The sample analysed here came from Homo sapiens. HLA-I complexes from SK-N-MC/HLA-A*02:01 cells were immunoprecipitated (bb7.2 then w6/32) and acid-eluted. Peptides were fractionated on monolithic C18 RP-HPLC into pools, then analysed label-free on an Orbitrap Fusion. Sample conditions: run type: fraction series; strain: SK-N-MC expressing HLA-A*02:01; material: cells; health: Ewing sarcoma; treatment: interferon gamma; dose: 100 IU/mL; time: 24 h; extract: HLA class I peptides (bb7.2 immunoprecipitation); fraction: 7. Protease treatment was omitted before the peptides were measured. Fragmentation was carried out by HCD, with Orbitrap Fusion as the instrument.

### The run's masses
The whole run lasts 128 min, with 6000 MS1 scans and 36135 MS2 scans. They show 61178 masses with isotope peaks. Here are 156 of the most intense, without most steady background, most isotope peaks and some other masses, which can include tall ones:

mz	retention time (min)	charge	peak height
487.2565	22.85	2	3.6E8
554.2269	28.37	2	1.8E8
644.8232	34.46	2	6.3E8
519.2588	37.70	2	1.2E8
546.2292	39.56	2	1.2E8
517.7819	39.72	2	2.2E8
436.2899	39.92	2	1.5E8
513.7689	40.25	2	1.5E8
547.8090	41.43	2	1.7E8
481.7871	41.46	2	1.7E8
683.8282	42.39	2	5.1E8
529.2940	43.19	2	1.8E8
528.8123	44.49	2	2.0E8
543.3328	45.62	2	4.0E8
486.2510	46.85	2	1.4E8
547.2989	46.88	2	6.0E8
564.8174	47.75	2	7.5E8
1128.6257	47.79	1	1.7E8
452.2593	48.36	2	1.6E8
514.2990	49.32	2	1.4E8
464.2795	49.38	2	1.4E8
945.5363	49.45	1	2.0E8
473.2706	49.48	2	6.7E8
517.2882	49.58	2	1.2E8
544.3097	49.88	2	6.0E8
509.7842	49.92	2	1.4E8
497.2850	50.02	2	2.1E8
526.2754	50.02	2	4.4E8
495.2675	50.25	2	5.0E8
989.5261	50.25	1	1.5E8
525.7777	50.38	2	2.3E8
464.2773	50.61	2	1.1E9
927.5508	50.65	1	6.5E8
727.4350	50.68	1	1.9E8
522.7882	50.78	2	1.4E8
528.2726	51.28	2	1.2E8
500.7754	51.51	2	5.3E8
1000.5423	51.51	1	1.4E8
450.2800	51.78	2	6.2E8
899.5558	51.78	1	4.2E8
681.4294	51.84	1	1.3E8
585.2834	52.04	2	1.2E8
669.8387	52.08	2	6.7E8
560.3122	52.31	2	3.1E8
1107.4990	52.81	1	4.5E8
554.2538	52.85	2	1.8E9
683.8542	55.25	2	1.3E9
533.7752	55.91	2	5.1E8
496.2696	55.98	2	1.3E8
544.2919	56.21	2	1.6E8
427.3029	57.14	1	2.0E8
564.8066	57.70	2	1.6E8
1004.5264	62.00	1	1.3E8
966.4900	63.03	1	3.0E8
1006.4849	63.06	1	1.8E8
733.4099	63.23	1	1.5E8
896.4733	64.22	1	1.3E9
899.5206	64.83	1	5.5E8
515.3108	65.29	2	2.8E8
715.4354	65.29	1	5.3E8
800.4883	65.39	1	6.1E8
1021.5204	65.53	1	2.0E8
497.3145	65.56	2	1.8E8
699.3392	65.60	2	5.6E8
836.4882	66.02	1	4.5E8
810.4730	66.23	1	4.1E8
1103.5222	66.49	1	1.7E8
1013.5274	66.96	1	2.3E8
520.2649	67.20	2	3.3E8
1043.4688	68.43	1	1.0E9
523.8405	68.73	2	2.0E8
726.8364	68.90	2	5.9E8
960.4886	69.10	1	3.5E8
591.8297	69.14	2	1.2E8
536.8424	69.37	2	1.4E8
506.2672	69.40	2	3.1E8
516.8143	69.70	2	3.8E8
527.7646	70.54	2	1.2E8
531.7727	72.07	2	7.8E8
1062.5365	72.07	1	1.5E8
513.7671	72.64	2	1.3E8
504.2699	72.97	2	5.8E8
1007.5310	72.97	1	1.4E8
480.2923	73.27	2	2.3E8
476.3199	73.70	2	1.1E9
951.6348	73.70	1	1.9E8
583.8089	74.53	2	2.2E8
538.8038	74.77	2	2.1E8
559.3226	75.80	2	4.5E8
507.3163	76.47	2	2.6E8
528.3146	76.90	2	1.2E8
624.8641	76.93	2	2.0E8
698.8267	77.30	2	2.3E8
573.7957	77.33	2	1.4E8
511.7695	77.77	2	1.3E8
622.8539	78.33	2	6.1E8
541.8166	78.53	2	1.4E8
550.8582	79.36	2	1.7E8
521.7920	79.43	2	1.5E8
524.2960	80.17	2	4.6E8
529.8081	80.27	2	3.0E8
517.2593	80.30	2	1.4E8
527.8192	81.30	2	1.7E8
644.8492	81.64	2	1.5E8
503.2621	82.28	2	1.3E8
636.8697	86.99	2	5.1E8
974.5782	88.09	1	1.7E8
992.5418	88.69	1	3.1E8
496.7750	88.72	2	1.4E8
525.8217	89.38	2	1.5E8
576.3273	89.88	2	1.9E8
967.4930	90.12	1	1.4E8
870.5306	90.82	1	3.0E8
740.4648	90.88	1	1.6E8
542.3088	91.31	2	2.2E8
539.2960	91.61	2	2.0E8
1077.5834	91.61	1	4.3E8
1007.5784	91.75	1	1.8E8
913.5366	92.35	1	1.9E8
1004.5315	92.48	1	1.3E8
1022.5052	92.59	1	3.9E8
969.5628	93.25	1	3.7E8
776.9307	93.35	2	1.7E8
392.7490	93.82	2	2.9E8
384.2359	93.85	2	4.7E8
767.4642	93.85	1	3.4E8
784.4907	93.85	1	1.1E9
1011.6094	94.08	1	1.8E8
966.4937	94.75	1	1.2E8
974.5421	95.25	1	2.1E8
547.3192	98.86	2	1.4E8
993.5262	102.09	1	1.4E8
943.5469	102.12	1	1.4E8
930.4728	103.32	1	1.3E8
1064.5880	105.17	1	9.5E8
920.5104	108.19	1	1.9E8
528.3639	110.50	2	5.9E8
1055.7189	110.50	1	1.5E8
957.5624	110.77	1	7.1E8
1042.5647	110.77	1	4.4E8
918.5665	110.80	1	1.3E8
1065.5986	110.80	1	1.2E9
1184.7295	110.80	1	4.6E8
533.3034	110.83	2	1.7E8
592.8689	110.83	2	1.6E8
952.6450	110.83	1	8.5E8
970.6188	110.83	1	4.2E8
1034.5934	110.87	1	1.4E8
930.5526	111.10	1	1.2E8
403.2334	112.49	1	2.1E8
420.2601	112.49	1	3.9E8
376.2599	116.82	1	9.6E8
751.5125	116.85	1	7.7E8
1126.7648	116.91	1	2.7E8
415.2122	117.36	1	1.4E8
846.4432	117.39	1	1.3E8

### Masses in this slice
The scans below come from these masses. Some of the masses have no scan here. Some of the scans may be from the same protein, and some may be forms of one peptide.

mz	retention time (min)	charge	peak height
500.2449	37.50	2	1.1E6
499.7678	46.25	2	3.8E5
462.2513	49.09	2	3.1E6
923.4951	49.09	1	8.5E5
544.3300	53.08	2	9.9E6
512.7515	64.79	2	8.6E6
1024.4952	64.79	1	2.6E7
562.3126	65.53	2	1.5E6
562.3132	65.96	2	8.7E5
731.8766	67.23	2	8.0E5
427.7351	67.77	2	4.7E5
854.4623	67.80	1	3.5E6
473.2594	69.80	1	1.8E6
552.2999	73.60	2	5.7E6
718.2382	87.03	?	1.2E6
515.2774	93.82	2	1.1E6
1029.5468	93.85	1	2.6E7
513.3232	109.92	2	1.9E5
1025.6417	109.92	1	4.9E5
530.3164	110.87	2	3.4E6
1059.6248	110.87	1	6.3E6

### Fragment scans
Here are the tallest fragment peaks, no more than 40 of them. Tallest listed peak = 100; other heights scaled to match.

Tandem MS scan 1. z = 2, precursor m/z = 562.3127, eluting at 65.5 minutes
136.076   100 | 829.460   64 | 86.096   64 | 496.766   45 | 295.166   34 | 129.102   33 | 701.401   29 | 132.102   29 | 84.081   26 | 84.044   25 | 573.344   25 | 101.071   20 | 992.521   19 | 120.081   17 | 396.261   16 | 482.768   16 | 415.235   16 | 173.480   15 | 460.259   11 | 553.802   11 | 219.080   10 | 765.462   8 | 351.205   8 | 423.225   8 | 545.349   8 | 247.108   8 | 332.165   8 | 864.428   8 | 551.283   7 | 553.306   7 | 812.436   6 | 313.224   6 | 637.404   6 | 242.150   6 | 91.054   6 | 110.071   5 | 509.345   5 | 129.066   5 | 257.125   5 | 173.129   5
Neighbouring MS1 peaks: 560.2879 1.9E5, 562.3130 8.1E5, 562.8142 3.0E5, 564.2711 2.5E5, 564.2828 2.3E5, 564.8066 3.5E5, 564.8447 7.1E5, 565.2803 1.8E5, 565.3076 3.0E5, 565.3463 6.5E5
Fragment ions:
m/z 132.10: y1+ +L
m/z 295.17: y2+ +Y
m/z 423.23: y3+ +Q
m/z 551.28: y4+ +Q
m/z 313.22: b3+ +KLA
m/z 460.26: b4+ +M(ox)
m/z 573.34: b5+ +I
m/z 701.40: b6+ +Q
m/z 351.21: b6++
m/z 829.46: b7+ +Q
m/z 415.24: b7++
m/z 992.52: b8+ +Y
m/z 496.77: b8++
m/z 396.26: b4-CH4SO+
m/z 509.35: b5-CH4SO+
m/z 637.40: b6-CH4SO+
m/z 765.46: b7-CH4SO+
m/z 812.44: b7-NH3+
m/z 545.35: a5+
m/z 553.31: prec-H2O++
m/z 553.80: prec-NH3++
m/z 219.08: int. AM(ox)
m/z 242.15: int. IQ
m/z 257.13: int. QQ
m/z 332.17: int. LAM(ox)
m/z 84.04: immonium Q-NH3
m/z 84.08: immonium K-NH3
m/z 86.10: immonium L/I
m/z 101.07: immonium Q
m/z 136.08: immonium Y
Sequence: KLAM(ox)IQQYL (99%)
Protein: Spermine oxidase (SMOX, Q9NWM0)

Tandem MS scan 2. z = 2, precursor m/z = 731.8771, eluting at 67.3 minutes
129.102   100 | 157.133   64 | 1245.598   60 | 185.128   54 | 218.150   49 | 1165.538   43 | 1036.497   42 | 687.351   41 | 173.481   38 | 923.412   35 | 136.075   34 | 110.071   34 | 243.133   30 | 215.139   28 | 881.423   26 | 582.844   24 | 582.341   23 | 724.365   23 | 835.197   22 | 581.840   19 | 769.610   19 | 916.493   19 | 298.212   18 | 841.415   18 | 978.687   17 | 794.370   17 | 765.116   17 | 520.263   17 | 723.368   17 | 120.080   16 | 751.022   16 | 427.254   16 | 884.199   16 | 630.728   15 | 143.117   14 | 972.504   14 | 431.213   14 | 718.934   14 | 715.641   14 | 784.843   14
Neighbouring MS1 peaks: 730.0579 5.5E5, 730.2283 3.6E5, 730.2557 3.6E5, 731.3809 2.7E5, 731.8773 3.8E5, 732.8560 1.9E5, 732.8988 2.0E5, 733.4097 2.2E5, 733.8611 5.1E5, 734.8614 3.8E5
Fragment ions:
m/z 218.15: y2+ +KA
m/z 794.37: y7+
m/z 923.41: y8+ +E
m/z 1036.50: y9+ +L
m/z 1165.54: y10+ +E
m/z 185.13: b2+ +AL
m/z 298.21: b3+ +L
m/z 427.25: b4+ +E
m/z 1245.60: b11+
m/z 687.35: b12++ +K
m/z 972.50: y9-CH4SO+
m/z 157.13: a2+
m/z 723.37: prec-NH3++
m/z 215.14: int. LE-CO
m/z 243.13: int. LE
Sequence: ALLELEM(ox)NSDLKA (99%)
Protein: Small ribosomal subunit protein eS7 (RPS7, P62081)

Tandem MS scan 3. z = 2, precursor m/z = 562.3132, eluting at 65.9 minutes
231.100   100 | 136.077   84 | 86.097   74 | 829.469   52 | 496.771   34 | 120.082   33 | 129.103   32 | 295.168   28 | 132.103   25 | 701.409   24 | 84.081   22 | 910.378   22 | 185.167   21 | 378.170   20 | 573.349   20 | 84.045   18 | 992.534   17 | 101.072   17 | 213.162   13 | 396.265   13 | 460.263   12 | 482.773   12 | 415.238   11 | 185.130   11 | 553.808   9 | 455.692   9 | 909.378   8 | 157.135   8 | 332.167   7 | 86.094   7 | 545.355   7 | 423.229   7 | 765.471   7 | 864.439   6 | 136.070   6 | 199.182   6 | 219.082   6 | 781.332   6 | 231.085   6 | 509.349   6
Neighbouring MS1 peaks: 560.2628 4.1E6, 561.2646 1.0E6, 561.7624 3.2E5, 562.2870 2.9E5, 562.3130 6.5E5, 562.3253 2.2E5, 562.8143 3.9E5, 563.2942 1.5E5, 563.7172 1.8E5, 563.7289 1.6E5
Same precursor as scan 1 and at about the same time. The peaks in common include that scan's b6+, b7+, b7++, b8+, b8++, y1+, y2+ and y3+.
Fragment ions:
m/z 132.10: y1+ +L
m/z 295.17: y2+ +Y
m/z 423.23: y3+ +Q
m/z 460.26: b4+
m/z 573.35: b5+ +I
m/z 701.41: b6+ +Q
m/z 829.47: b7+ +Q
m/z 415.24: b7++
m/z 992.53: b8+ +Y
m/z 496.77: b8++
m/z 396.27: b4-CH4SO+
m/z 509.35: b5-CH4SO+
m/z 765.47: b7-CH4SO+
m/z 545.36: a5+
m/z 553.81: prec-NH3++
m/z 157.14: int. LA-CO
m/z 185.13: int. LA
m/z 219.08: int. AM(ox)
m/z 332.17: int. LAM(ox)
m/z 84.05: immonium Q-NH3
m/z 84.08: immonium K-NH3
m/z 86.10: immonium L/I
m/z 101.07: immonium Q
m/z 136.08: immonium Y
Sequence: KLAM(ox)IQQYL (99%)
Protein: Spermine oxidase (SMOX, Q9NWM0)

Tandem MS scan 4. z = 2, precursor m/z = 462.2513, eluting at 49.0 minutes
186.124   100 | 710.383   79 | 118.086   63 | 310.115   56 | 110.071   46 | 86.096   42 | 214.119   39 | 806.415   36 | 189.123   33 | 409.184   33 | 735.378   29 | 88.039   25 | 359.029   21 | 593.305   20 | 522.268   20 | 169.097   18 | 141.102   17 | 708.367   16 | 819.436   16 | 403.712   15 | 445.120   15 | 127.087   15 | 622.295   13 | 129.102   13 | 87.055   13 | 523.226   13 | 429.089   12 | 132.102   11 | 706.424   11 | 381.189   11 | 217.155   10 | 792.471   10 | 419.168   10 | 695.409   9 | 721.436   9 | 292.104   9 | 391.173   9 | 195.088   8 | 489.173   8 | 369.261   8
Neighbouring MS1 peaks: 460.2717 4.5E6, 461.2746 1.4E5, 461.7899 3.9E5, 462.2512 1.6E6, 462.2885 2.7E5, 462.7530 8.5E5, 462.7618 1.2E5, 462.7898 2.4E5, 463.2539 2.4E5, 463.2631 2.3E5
Fragment ions:
m/z 118.09: y1+ +V
m/z 189.12: y2+ +A
m/z 710.38: y7+
m/z 214.12: b2+ +NV
m/z 523.23: b5+ +DGH
m/z 622.30: b6+ +V
m/z 735.38: b7+ +L
m/z 806.42: b8+ +A
m/z 403.71: b8++
m/z 87.06: a1+
m/z 186.12: a2+
m/z 195.09: int. GH
m/z 310.12: int. DGH
m/z 409.18: int. VDGH
m/z 86.10: immonium L/I
m/z 88.04: immonium D
m/z 110.07: immonium H
Sequence: NVDGHVLAV (99%)
Protein: Transcription factor COE2 (EBF2, Q9HAK2) (or a close relative)

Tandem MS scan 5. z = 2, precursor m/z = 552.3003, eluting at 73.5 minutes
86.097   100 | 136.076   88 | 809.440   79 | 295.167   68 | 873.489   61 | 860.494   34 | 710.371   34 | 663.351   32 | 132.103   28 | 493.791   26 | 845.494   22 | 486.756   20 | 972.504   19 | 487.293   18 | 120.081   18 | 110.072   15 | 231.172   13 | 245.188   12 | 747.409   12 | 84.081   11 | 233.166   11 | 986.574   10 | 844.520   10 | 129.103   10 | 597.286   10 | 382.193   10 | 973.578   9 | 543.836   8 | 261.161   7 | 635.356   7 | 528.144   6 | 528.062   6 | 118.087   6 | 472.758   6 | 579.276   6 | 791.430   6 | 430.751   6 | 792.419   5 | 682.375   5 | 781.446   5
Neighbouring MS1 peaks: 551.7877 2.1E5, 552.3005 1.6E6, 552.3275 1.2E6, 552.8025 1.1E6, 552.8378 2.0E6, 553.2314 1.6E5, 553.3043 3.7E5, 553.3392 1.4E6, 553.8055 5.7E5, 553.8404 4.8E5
Fragment ions:
m/z 132.10: y1+ +L
m/z 295.17: y2+ +Y
m/z 382.19: b3+ +MLH
m/z 597.29: b5+ +TN
m/z 710.37: b6+ +L
m/z 809.44: b7+ +V
m/z 972.50: b8+ +Y
m/z 486.76: b8++
m/z 579.28: b5-H2O+
m/z 791.43: b7-H2O+
m/z 792.42: b7-NH3+
m/z 682.38: a6+
m/z 781.45: a7+
m/z 86.10: immonium L/I
m/z 110.07: immonium H
m/z 136.08: immonium Y
Sequence: MLHTNLVYL (98%)
Protein: Protein SSXT (SS18, Q15532)

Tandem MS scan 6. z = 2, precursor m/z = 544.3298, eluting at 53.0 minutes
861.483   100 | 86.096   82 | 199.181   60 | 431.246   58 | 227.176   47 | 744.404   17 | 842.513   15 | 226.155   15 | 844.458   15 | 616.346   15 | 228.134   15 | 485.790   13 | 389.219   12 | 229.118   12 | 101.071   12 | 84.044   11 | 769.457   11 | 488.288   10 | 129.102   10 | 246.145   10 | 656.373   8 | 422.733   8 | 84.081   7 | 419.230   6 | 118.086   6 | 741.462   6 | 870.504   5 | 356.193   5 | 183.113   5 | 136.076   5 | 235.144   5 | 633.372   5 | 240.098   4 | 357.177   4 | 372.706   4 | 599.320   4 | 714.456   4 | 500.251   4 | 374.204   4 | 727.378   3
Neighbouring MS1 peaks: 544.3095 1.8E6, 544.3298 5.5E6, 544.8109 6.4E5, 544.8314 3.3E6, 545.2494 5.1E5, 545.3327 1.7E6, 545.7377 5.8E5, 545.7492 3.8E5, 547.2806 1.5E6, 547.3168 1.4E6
Fragment ions:
m/z 118.09: y1+ +V
m/z 246.15: y2+ +Q
m/z 374.20: y3+ +Q
m/z 861.48: y7+
m/z 431.25: y7++
m/z 227.18: b2+ +IL
m/z 714.46: b6+
m/z 842.51: b7+ +Q
m/z 485.79: b8++ +Q
m/z 228.13: y2-H2O+
m/z 229.12: y2-NH3+
m/z 356.19: y3-H2O+
m/z 357.18: y3-NH3+
m/z 844.46: y7-NH3+
m/z 422.73: y7-NH3++
m/z 199.18: a2+
m/z 226.16: int. PK
m/z 389.22: int. PKY
m/z 488.29: int. PKYV
m/z 616.35: int. PKYVQ
m/z 744.40: int. PKYVQQ
m/z 84.04: immonium Q-NH3
m/z 84.08: immonium K-NH3
m/z 86.10: immonium L/I
m/z 101.07: immonium Q
m/z 136.08: immonium Y
Sequence: ILPKYVQQV (99%)
Protein: NADH dehydrogenase [ubiquinone] iron-sulfur protein 3, mitochondrial (NDUFS3, O75489)

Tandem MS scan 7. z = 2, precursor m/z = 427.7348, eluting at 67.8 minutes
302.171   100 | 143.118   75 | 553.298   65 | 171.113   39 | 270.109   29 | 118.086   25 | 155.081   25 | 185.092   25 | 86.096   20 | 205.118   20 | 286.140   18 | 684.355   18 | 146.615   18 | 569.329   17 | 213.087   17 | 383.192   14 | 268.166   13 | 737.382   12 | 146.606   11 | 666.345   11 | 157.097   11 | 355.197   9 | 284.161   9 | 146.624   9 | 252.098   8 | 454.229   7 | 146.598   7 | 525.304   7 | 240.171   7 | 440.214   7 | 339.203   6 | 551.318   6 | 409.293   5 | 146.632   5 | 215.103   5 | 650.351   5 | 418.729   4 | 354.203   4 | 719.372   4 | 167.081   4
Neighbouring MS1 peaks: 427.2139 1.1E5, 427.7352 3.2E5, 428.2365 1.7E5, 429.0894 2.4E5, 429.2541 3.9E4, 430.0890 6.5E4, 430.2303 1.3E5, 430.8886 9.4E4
Fragment ions:
m/z 118.09: y1+ +V
m/z 205.12: y2+ +S
m/z 302.17: y3+ +P
m/z 569.33: y6+ +PGL
m/z 684.36: y7+ +D
m/z 171.11: b2+ +AV
m/z 286.14: b3+ +D
m/z 383.19: b4+ +P
m/z 440.21: b5+ +G
m/z 553.30: b6+ +L
m/z 650.35: b7+ +P
m/z 737.38: b8+ +S
m/z 284.16: y3-H2O+
m/z 551.32: y6-H2O+
m/z 666.35: y7-H2O+
m/z 719.37: b8-H2O+
m/z 143.12: a2+
m/z 355.20: a4+
m/z 525.30: a6+
m/z 418.73: prec-H2O++
m/z 155.08: int. PG
m/z 157.10: int. PS-CO
m/z 167.08: int. PS-H2O
m/z 185.09: int. PS
m/z 213.09: int. DP
m/z 215.10: int. VD
m/z 268.17: int. PGL
m/z 270.11: int. DPG
m/z 86.10: immonium L/I
Sequence: AVDPGLPSV (99%)
Protein: Methyl-CpG-binding domain protein 1 (MBD1, Q9UIS9)

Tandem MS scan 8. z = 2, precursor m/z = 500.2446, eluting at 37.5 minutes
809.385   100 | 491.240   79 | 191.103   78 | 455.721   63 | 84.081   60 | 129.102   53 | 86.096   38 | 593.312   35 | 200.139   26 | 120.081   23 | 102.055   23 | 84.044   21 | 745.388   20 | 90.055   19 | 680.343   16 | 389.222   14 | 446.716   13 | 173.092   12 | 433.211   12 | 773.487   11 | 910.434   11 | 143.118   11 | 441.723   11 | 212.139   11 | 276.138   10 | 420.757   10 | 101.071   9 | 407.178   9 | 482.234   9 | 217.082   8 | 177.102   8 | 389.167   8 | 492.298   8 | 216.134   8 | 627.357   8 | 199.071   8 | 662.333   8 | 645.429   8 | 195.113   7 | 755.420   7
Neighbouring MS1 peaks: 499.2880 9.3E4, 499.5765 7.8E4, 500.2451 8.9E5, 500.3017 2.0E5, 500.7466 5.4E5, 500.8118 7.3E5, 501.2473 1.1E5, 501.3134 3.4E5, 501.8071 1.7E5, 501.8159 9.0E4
Fragment ions:
m/z 90.06: y1+ +A
m/z 191.10: y2+ +T
m/z 407.18: y4+ +SE
m/z 276.14: b2+ +KM(ox)
m/z 389.22: b3+ +I
m/z 593.31: b5+ +GF
m/z 680.34: b6+ +S
m/z 809.39: b7+ +E
m/z 910.43: b8+ +T
m/z 455.72: b8++
m/z 173.09: y2-H2O+
m/z 389.17: y4-H2O+
m/z 212.14: b2-CH4SO+
m/z 662.33: b6-H2O+
m/z 745.39: b7-CH4SO+
m/z 446.72: b8-H2O++
m/z 491.24: prec-H2O++
m/z 199.07: int. SE-H2O
m/z 217.08: int. SE
m/z 84.04: immonium E-H2O
m/z 84.08: immonium K-NH3
m/z 86.10: immonium L/I
m/z 102.06: immonium E
m/z 120.08: immonium F
Sequence: KM(ox)IGFSETA (99%)
Protein: Vesicle-fusing ATPase (NSF, P46459)

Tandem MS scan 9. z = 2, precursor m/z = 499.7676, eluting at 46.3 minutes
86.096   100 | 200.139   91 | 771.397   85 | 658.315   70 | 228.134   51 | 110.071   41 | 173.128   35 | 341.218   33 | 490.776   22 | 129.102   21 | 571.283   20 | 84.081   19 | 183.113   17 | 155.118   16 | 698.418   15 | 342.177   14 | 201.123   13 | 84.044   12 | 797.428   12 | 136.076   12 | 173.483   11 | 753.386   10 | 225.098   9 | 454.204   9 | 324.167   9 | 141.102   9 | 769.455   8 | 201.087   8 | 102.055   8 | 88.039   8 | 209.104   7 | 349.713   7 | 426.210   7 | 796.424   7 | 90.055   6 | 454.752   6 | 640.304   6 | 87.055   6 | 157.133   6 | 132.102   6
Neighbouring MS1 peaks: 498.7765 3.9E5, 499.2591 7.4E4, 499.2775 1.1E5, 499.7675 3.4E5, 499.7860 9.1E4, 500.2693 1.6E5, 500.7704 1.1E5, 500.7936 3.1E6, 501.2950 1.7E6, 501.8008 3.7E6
Fragment ions:
m/z 342.18: y3+ +HSV
m/z 571.28: y6+ +GTA
m/z 658.32: y7+ +S
m/z 771.40: y8+ +L
m/z 228.13: b2+ +NL
m/z 341.22: b3+ +L
m/z 324.17: y3-H2O+
m/z 640.30: y7-H2O+
m/z 753.39: y8-H2O+
m/z 87.06: a1+
m/z 200.14: a2+
m/z 173.13: int. LS-CO
m/z 183.11: int. LS-H2O
m/z 201.12: int. LS
m/z 209.10: int. AH
m/z 225.10: int. HS
m/z 86.10: immonium L/I
m/z 110.07: immonium H
Sequence: NLLSGTAHSV (90%)
Protein: BTB/POZ domain-containing protein 7 (BTBD7, Q9P203)

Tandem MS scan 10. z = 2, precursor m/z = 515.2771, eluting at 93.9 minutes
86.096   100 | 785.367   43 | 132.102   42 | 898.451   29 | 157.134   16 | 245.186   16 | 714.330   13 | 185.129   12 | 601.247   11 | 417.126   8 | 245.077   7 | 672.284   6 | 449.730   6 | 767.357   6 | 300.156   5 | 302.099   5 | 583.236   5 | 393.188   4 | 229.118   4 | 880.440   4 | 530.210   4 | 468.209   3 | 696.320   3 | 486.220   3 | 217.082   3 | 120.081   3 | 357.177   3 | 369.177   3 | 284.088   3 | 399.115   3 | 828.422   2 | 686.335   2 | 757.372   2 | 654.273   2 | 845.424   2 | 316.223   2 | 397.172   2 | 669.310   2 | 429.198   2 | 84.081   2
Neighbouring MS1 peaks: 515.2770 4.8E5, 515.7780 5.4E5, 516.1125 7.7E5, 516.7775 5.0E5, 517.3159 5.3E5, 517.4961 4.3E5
Fragment ions:
m/z 132.10: y1+ +L
m/z 245.19: y2+ +L
m/z 316.22: y3+ +A
m/z 845.42: y8+
m/z 185.13: b2+ +AL
m/z 300.16: b3+ +D
m/z 429.20: b4+ +E
m/z 486.22: b5+ +G
m/z 601.25: b6+ +D
m/z 714.33: b7+ +I
m/z 785.37: b8+ +A
m/z 898.45: b9+ +L
m/z 468.21: b5-H2O+
m/z 583.24: b6-H2O+
m/z 696.32: b7-H2O+
m/z 767.36: b8-H2O+
m/z 880.44: b9-H2O+
m/z 157.13: a2+
m/z 686.34: a7+
m/z 757.37: a8+
m/z 217.08: int. DE-CO
m/z 229.12: int. LD
m/z 245.08: int. DE
m/z 284.09: int. DEG-H2O
m/z 302.10: int. DEG
m/z 357.18: int. GDIA
m/z 417.13: int. DEGD
m/z 86.10: immonium L/I
Sequence: ALDEGDIALL (99%)
Protein: 26S proteasome regulatory subunit 7 (PSMC2, P35998)

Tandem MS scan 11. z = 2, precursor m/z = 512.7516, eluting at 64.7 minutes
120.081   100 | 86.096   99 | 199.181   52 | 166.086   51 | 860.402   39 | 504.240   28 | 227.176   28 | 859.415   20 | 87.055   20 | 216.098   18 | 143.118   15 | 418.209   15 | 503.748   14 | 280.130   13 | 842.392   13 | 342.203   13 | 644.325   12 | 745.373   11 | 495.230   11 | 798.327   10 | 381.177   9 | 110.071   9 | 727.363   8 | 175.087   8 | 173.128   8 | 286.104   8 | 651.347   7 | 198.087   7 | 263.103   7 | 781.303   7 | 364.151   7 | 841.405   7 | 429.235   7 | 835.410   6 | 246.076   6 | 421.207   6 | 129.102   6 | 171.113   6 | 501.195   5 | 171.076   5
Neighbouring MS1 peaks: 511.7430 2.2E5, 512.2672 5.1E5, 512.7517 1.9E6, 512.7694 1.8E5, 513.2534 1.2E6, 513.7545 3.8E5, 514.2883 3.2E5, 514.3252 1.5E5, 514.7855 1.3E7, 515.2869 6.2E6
Fragment ions:
m/z 166.09: y1+ +F
m/z 280.13: y2+ +N
m/z 381.18: y3+ +T
m/z 798.33: y7+
m/z 227.18: b2+ +LL
m/z 342.20: b3+ +D
m/z 429.24: b4+ +S
m/z 644.33: b6+ +TN
m/z 745.37: b7+ +T
m/z 859.42: b8+ +N
m/z 263.10: y2-NH3+
m/z 364.15: y3-NH3+
m/z 781.30: y7-NH3+
m/z 727.36: b7-H2O+
m/z 841.41: b8-H2O+
m/z 842.39: b8-NH3+
m/z 199.18: a2+
m/z 503.75: prec-H2O++
m/z 504.24: prec-NH3++
m/z 198.09: int. TN-H2O
m/z 216.10: int. TN
m/z 86.10: immonium L/I
m/z 87.06: immonium N
m/z 120.08: immonium F
Sequence: LLDSTNTNF (99%)
Protein: Receptor-interacting serine/threonine-protein kinase 1 (RIPK1, Q13546)

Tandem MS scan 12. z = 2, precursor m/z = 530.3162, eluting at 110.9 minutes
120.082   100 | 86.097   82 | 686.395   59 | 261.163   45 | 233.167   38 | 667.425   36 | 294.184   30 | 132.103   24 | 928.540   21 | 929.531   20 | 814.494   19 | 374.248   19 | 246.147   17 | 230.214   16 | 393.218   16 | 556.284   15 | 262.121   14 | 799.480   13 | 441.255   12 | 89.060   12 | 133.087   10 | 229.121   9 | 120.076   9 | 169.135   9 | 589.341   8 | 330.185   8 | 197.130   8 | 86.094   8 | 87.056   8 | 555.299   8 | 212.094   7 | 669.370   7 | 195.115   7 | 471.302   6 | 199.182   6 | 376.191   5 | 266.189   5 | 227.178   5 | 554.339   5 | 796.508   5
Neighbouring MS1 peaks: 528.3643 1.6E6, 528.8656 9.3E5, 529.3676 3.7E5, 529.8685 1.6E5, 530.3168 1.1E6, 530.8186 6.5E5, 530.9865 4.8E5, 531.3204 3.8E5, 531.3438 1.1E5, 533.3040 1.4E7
Fragment ions:
m/z 132.10: y1+ +I
m/z 246.15: y2+ +N
m/z 393.22: y3+ +F
m/z 589.34: y5+ +PV
m/z 686.40: y6+ +P
m/z 799.48: y7+ +L
m/z 261.16: b2+ +FL
m/z 374.25: b3+ +L
m/z 471.30: b4+ +P
m/z 667.43: b6+ +PV
m/z 814.49: b7+ +F
m/z 928.54: b8+ +N
m/z 229.12: y2-NH3+
m/z 376.19: y3-NH3+
m/z 669.37: y6-NH3+
m/z 233.17: a2+
m/z 169.14: int. PV-CO
m/z 195.12: int. PP
m/z 197.13: int. PV
m/z 199.18: int. LL-CO
m/z 227.18: int. LL
m/z 262.12: int. FN
m/z 294.18: int. PPV
m/z 441.26: int. PPVF
m/z 555.30: int. PPVFN
m/z 86.10: immonium L/I
m/z 87.06: immonium N
m/z 120.08: immonium F
Sequence: FLLPPVFNI (99%)
Protein: Interferon alpha/beta receptor 1 (IFNAR1, P17181)

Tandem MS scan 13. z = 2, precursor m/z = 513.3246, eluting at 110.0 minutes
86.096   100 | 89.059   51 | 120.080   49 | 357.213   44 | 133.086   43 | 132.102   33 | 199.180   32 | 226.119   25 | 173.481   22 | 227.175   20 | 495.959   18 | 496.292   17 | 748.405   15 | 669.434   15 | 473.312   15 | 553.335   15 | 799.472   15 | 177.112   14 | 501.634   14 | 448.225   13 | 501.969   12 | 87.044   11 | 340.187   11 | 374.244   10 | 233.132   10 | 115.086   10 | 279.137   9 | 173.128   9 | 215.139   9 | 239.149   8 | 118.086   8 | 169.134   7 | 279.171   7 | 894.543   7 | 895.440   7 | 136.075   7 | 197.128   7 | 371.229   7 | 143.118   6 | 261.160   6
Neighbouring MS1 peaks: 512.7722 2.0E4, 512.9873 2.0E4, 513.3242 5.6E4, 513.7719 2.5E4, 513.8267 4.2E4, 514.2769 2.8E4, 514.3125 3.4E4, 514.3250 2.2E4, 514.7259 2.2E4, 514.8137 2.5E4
Fragment ions:
m/z 132.10: y1+ +L
m/z 357.21: y3+ +PQ
m/z 553.34: y5+ +PV
m/z 799.47: y7+ +FV
m/z 227.18: b2+ +II
m/z 374.24: b3+ +F
m/z 473.31: b4+ +V
m/z 669.43: b6+ +PV
m/z 894.54: b8+ +PQ
m/z 340.19: y3-NH3+
m/z 199.18: a2+
m/z 169.13: int. VP-CO
m/z 197.13: int. VP
m/z 226.12: int. PQ
m/z 261.16: int. IF
m/z 86.10: immonium L/I
m/z 120.08: immonium F
Sequence: IIFVPVPQL (99%)
Protein: Small ribosomal subunit protein eS7 (RPS7, P62081)

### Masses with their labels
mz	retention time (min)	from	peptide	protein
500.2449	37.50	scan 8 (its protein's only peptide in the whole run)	KM(ox)IGFSETA	NSF (rests on one peptide)
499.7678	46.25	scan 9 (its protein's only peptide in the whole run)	NLLSGTAHSV	BTBD7 (rests on one peptide)
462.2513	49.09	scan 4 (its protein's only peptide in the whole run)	NVDGHVLAV	EBF2 (or a close relative) (rests on one peptide)
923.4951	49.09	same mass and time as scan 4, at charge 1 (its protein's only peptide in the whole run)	NVDGHVLAV	EBF2 (or a close relative) (rests on one peptide)
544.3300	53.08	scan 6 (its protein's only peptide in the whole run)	ILPKYVQQV	NDUFS3 (rests on one peptide)
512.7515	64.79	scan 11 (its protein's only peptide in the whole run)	LLDSTNTNF	RIPK1 (rests on one peptide)
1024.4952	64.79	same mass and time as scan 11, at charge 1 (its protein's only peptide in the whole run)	LLDSTNTNF	RIPK1 (rests on one peptide)
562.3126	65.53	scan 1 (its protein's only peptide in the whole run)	KLAM(ox)IQQYL	SMOX (rests on one peptide)
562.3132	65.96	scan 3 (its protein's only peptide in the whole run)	KLAM(ox)IQQYL	SMOX (rests on one peptide)
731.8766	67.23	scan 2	ALLELEM(ox)NSDLKA	RPS7
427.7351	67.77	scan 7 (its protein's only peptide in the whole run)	AVDPGLPSV	MBD1 (rests on one peptide)
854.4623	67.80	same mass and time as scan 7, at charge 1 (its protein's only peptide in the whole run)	AVDPGLPSV	MBD1 (rests on one peptide)
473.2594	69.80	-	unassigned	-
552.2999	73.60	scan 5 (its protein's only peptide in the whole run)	MLHTNLVYL	SS18 (rests on one peptide)
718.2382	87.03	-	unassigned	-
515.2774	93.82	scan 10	ALDEGDIALL	PSMC2
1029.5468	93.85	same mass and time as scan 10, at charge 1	ALDEGDIALL	PSMC2
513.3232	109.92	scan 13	IIFVPVPQL	RPS7
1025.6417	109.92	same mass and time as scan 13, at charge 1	IIFVPVPQL	RPS7
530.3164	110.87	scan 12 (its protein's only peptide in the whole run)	FLLPPVFNI	IFNAR1 (rests on one peptide)
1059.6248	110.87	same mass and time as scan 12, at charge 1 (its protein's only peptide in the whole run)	FLLPPVFNI	IFNAR1 (rests on one peptide)

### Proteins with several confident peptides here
- Scans 2 and 13: 2 peptides of Small ribosomal subunit protein eS7 (RPS7, P62081). These scans cover residues 26-38 and 61-69 of its 194 residues.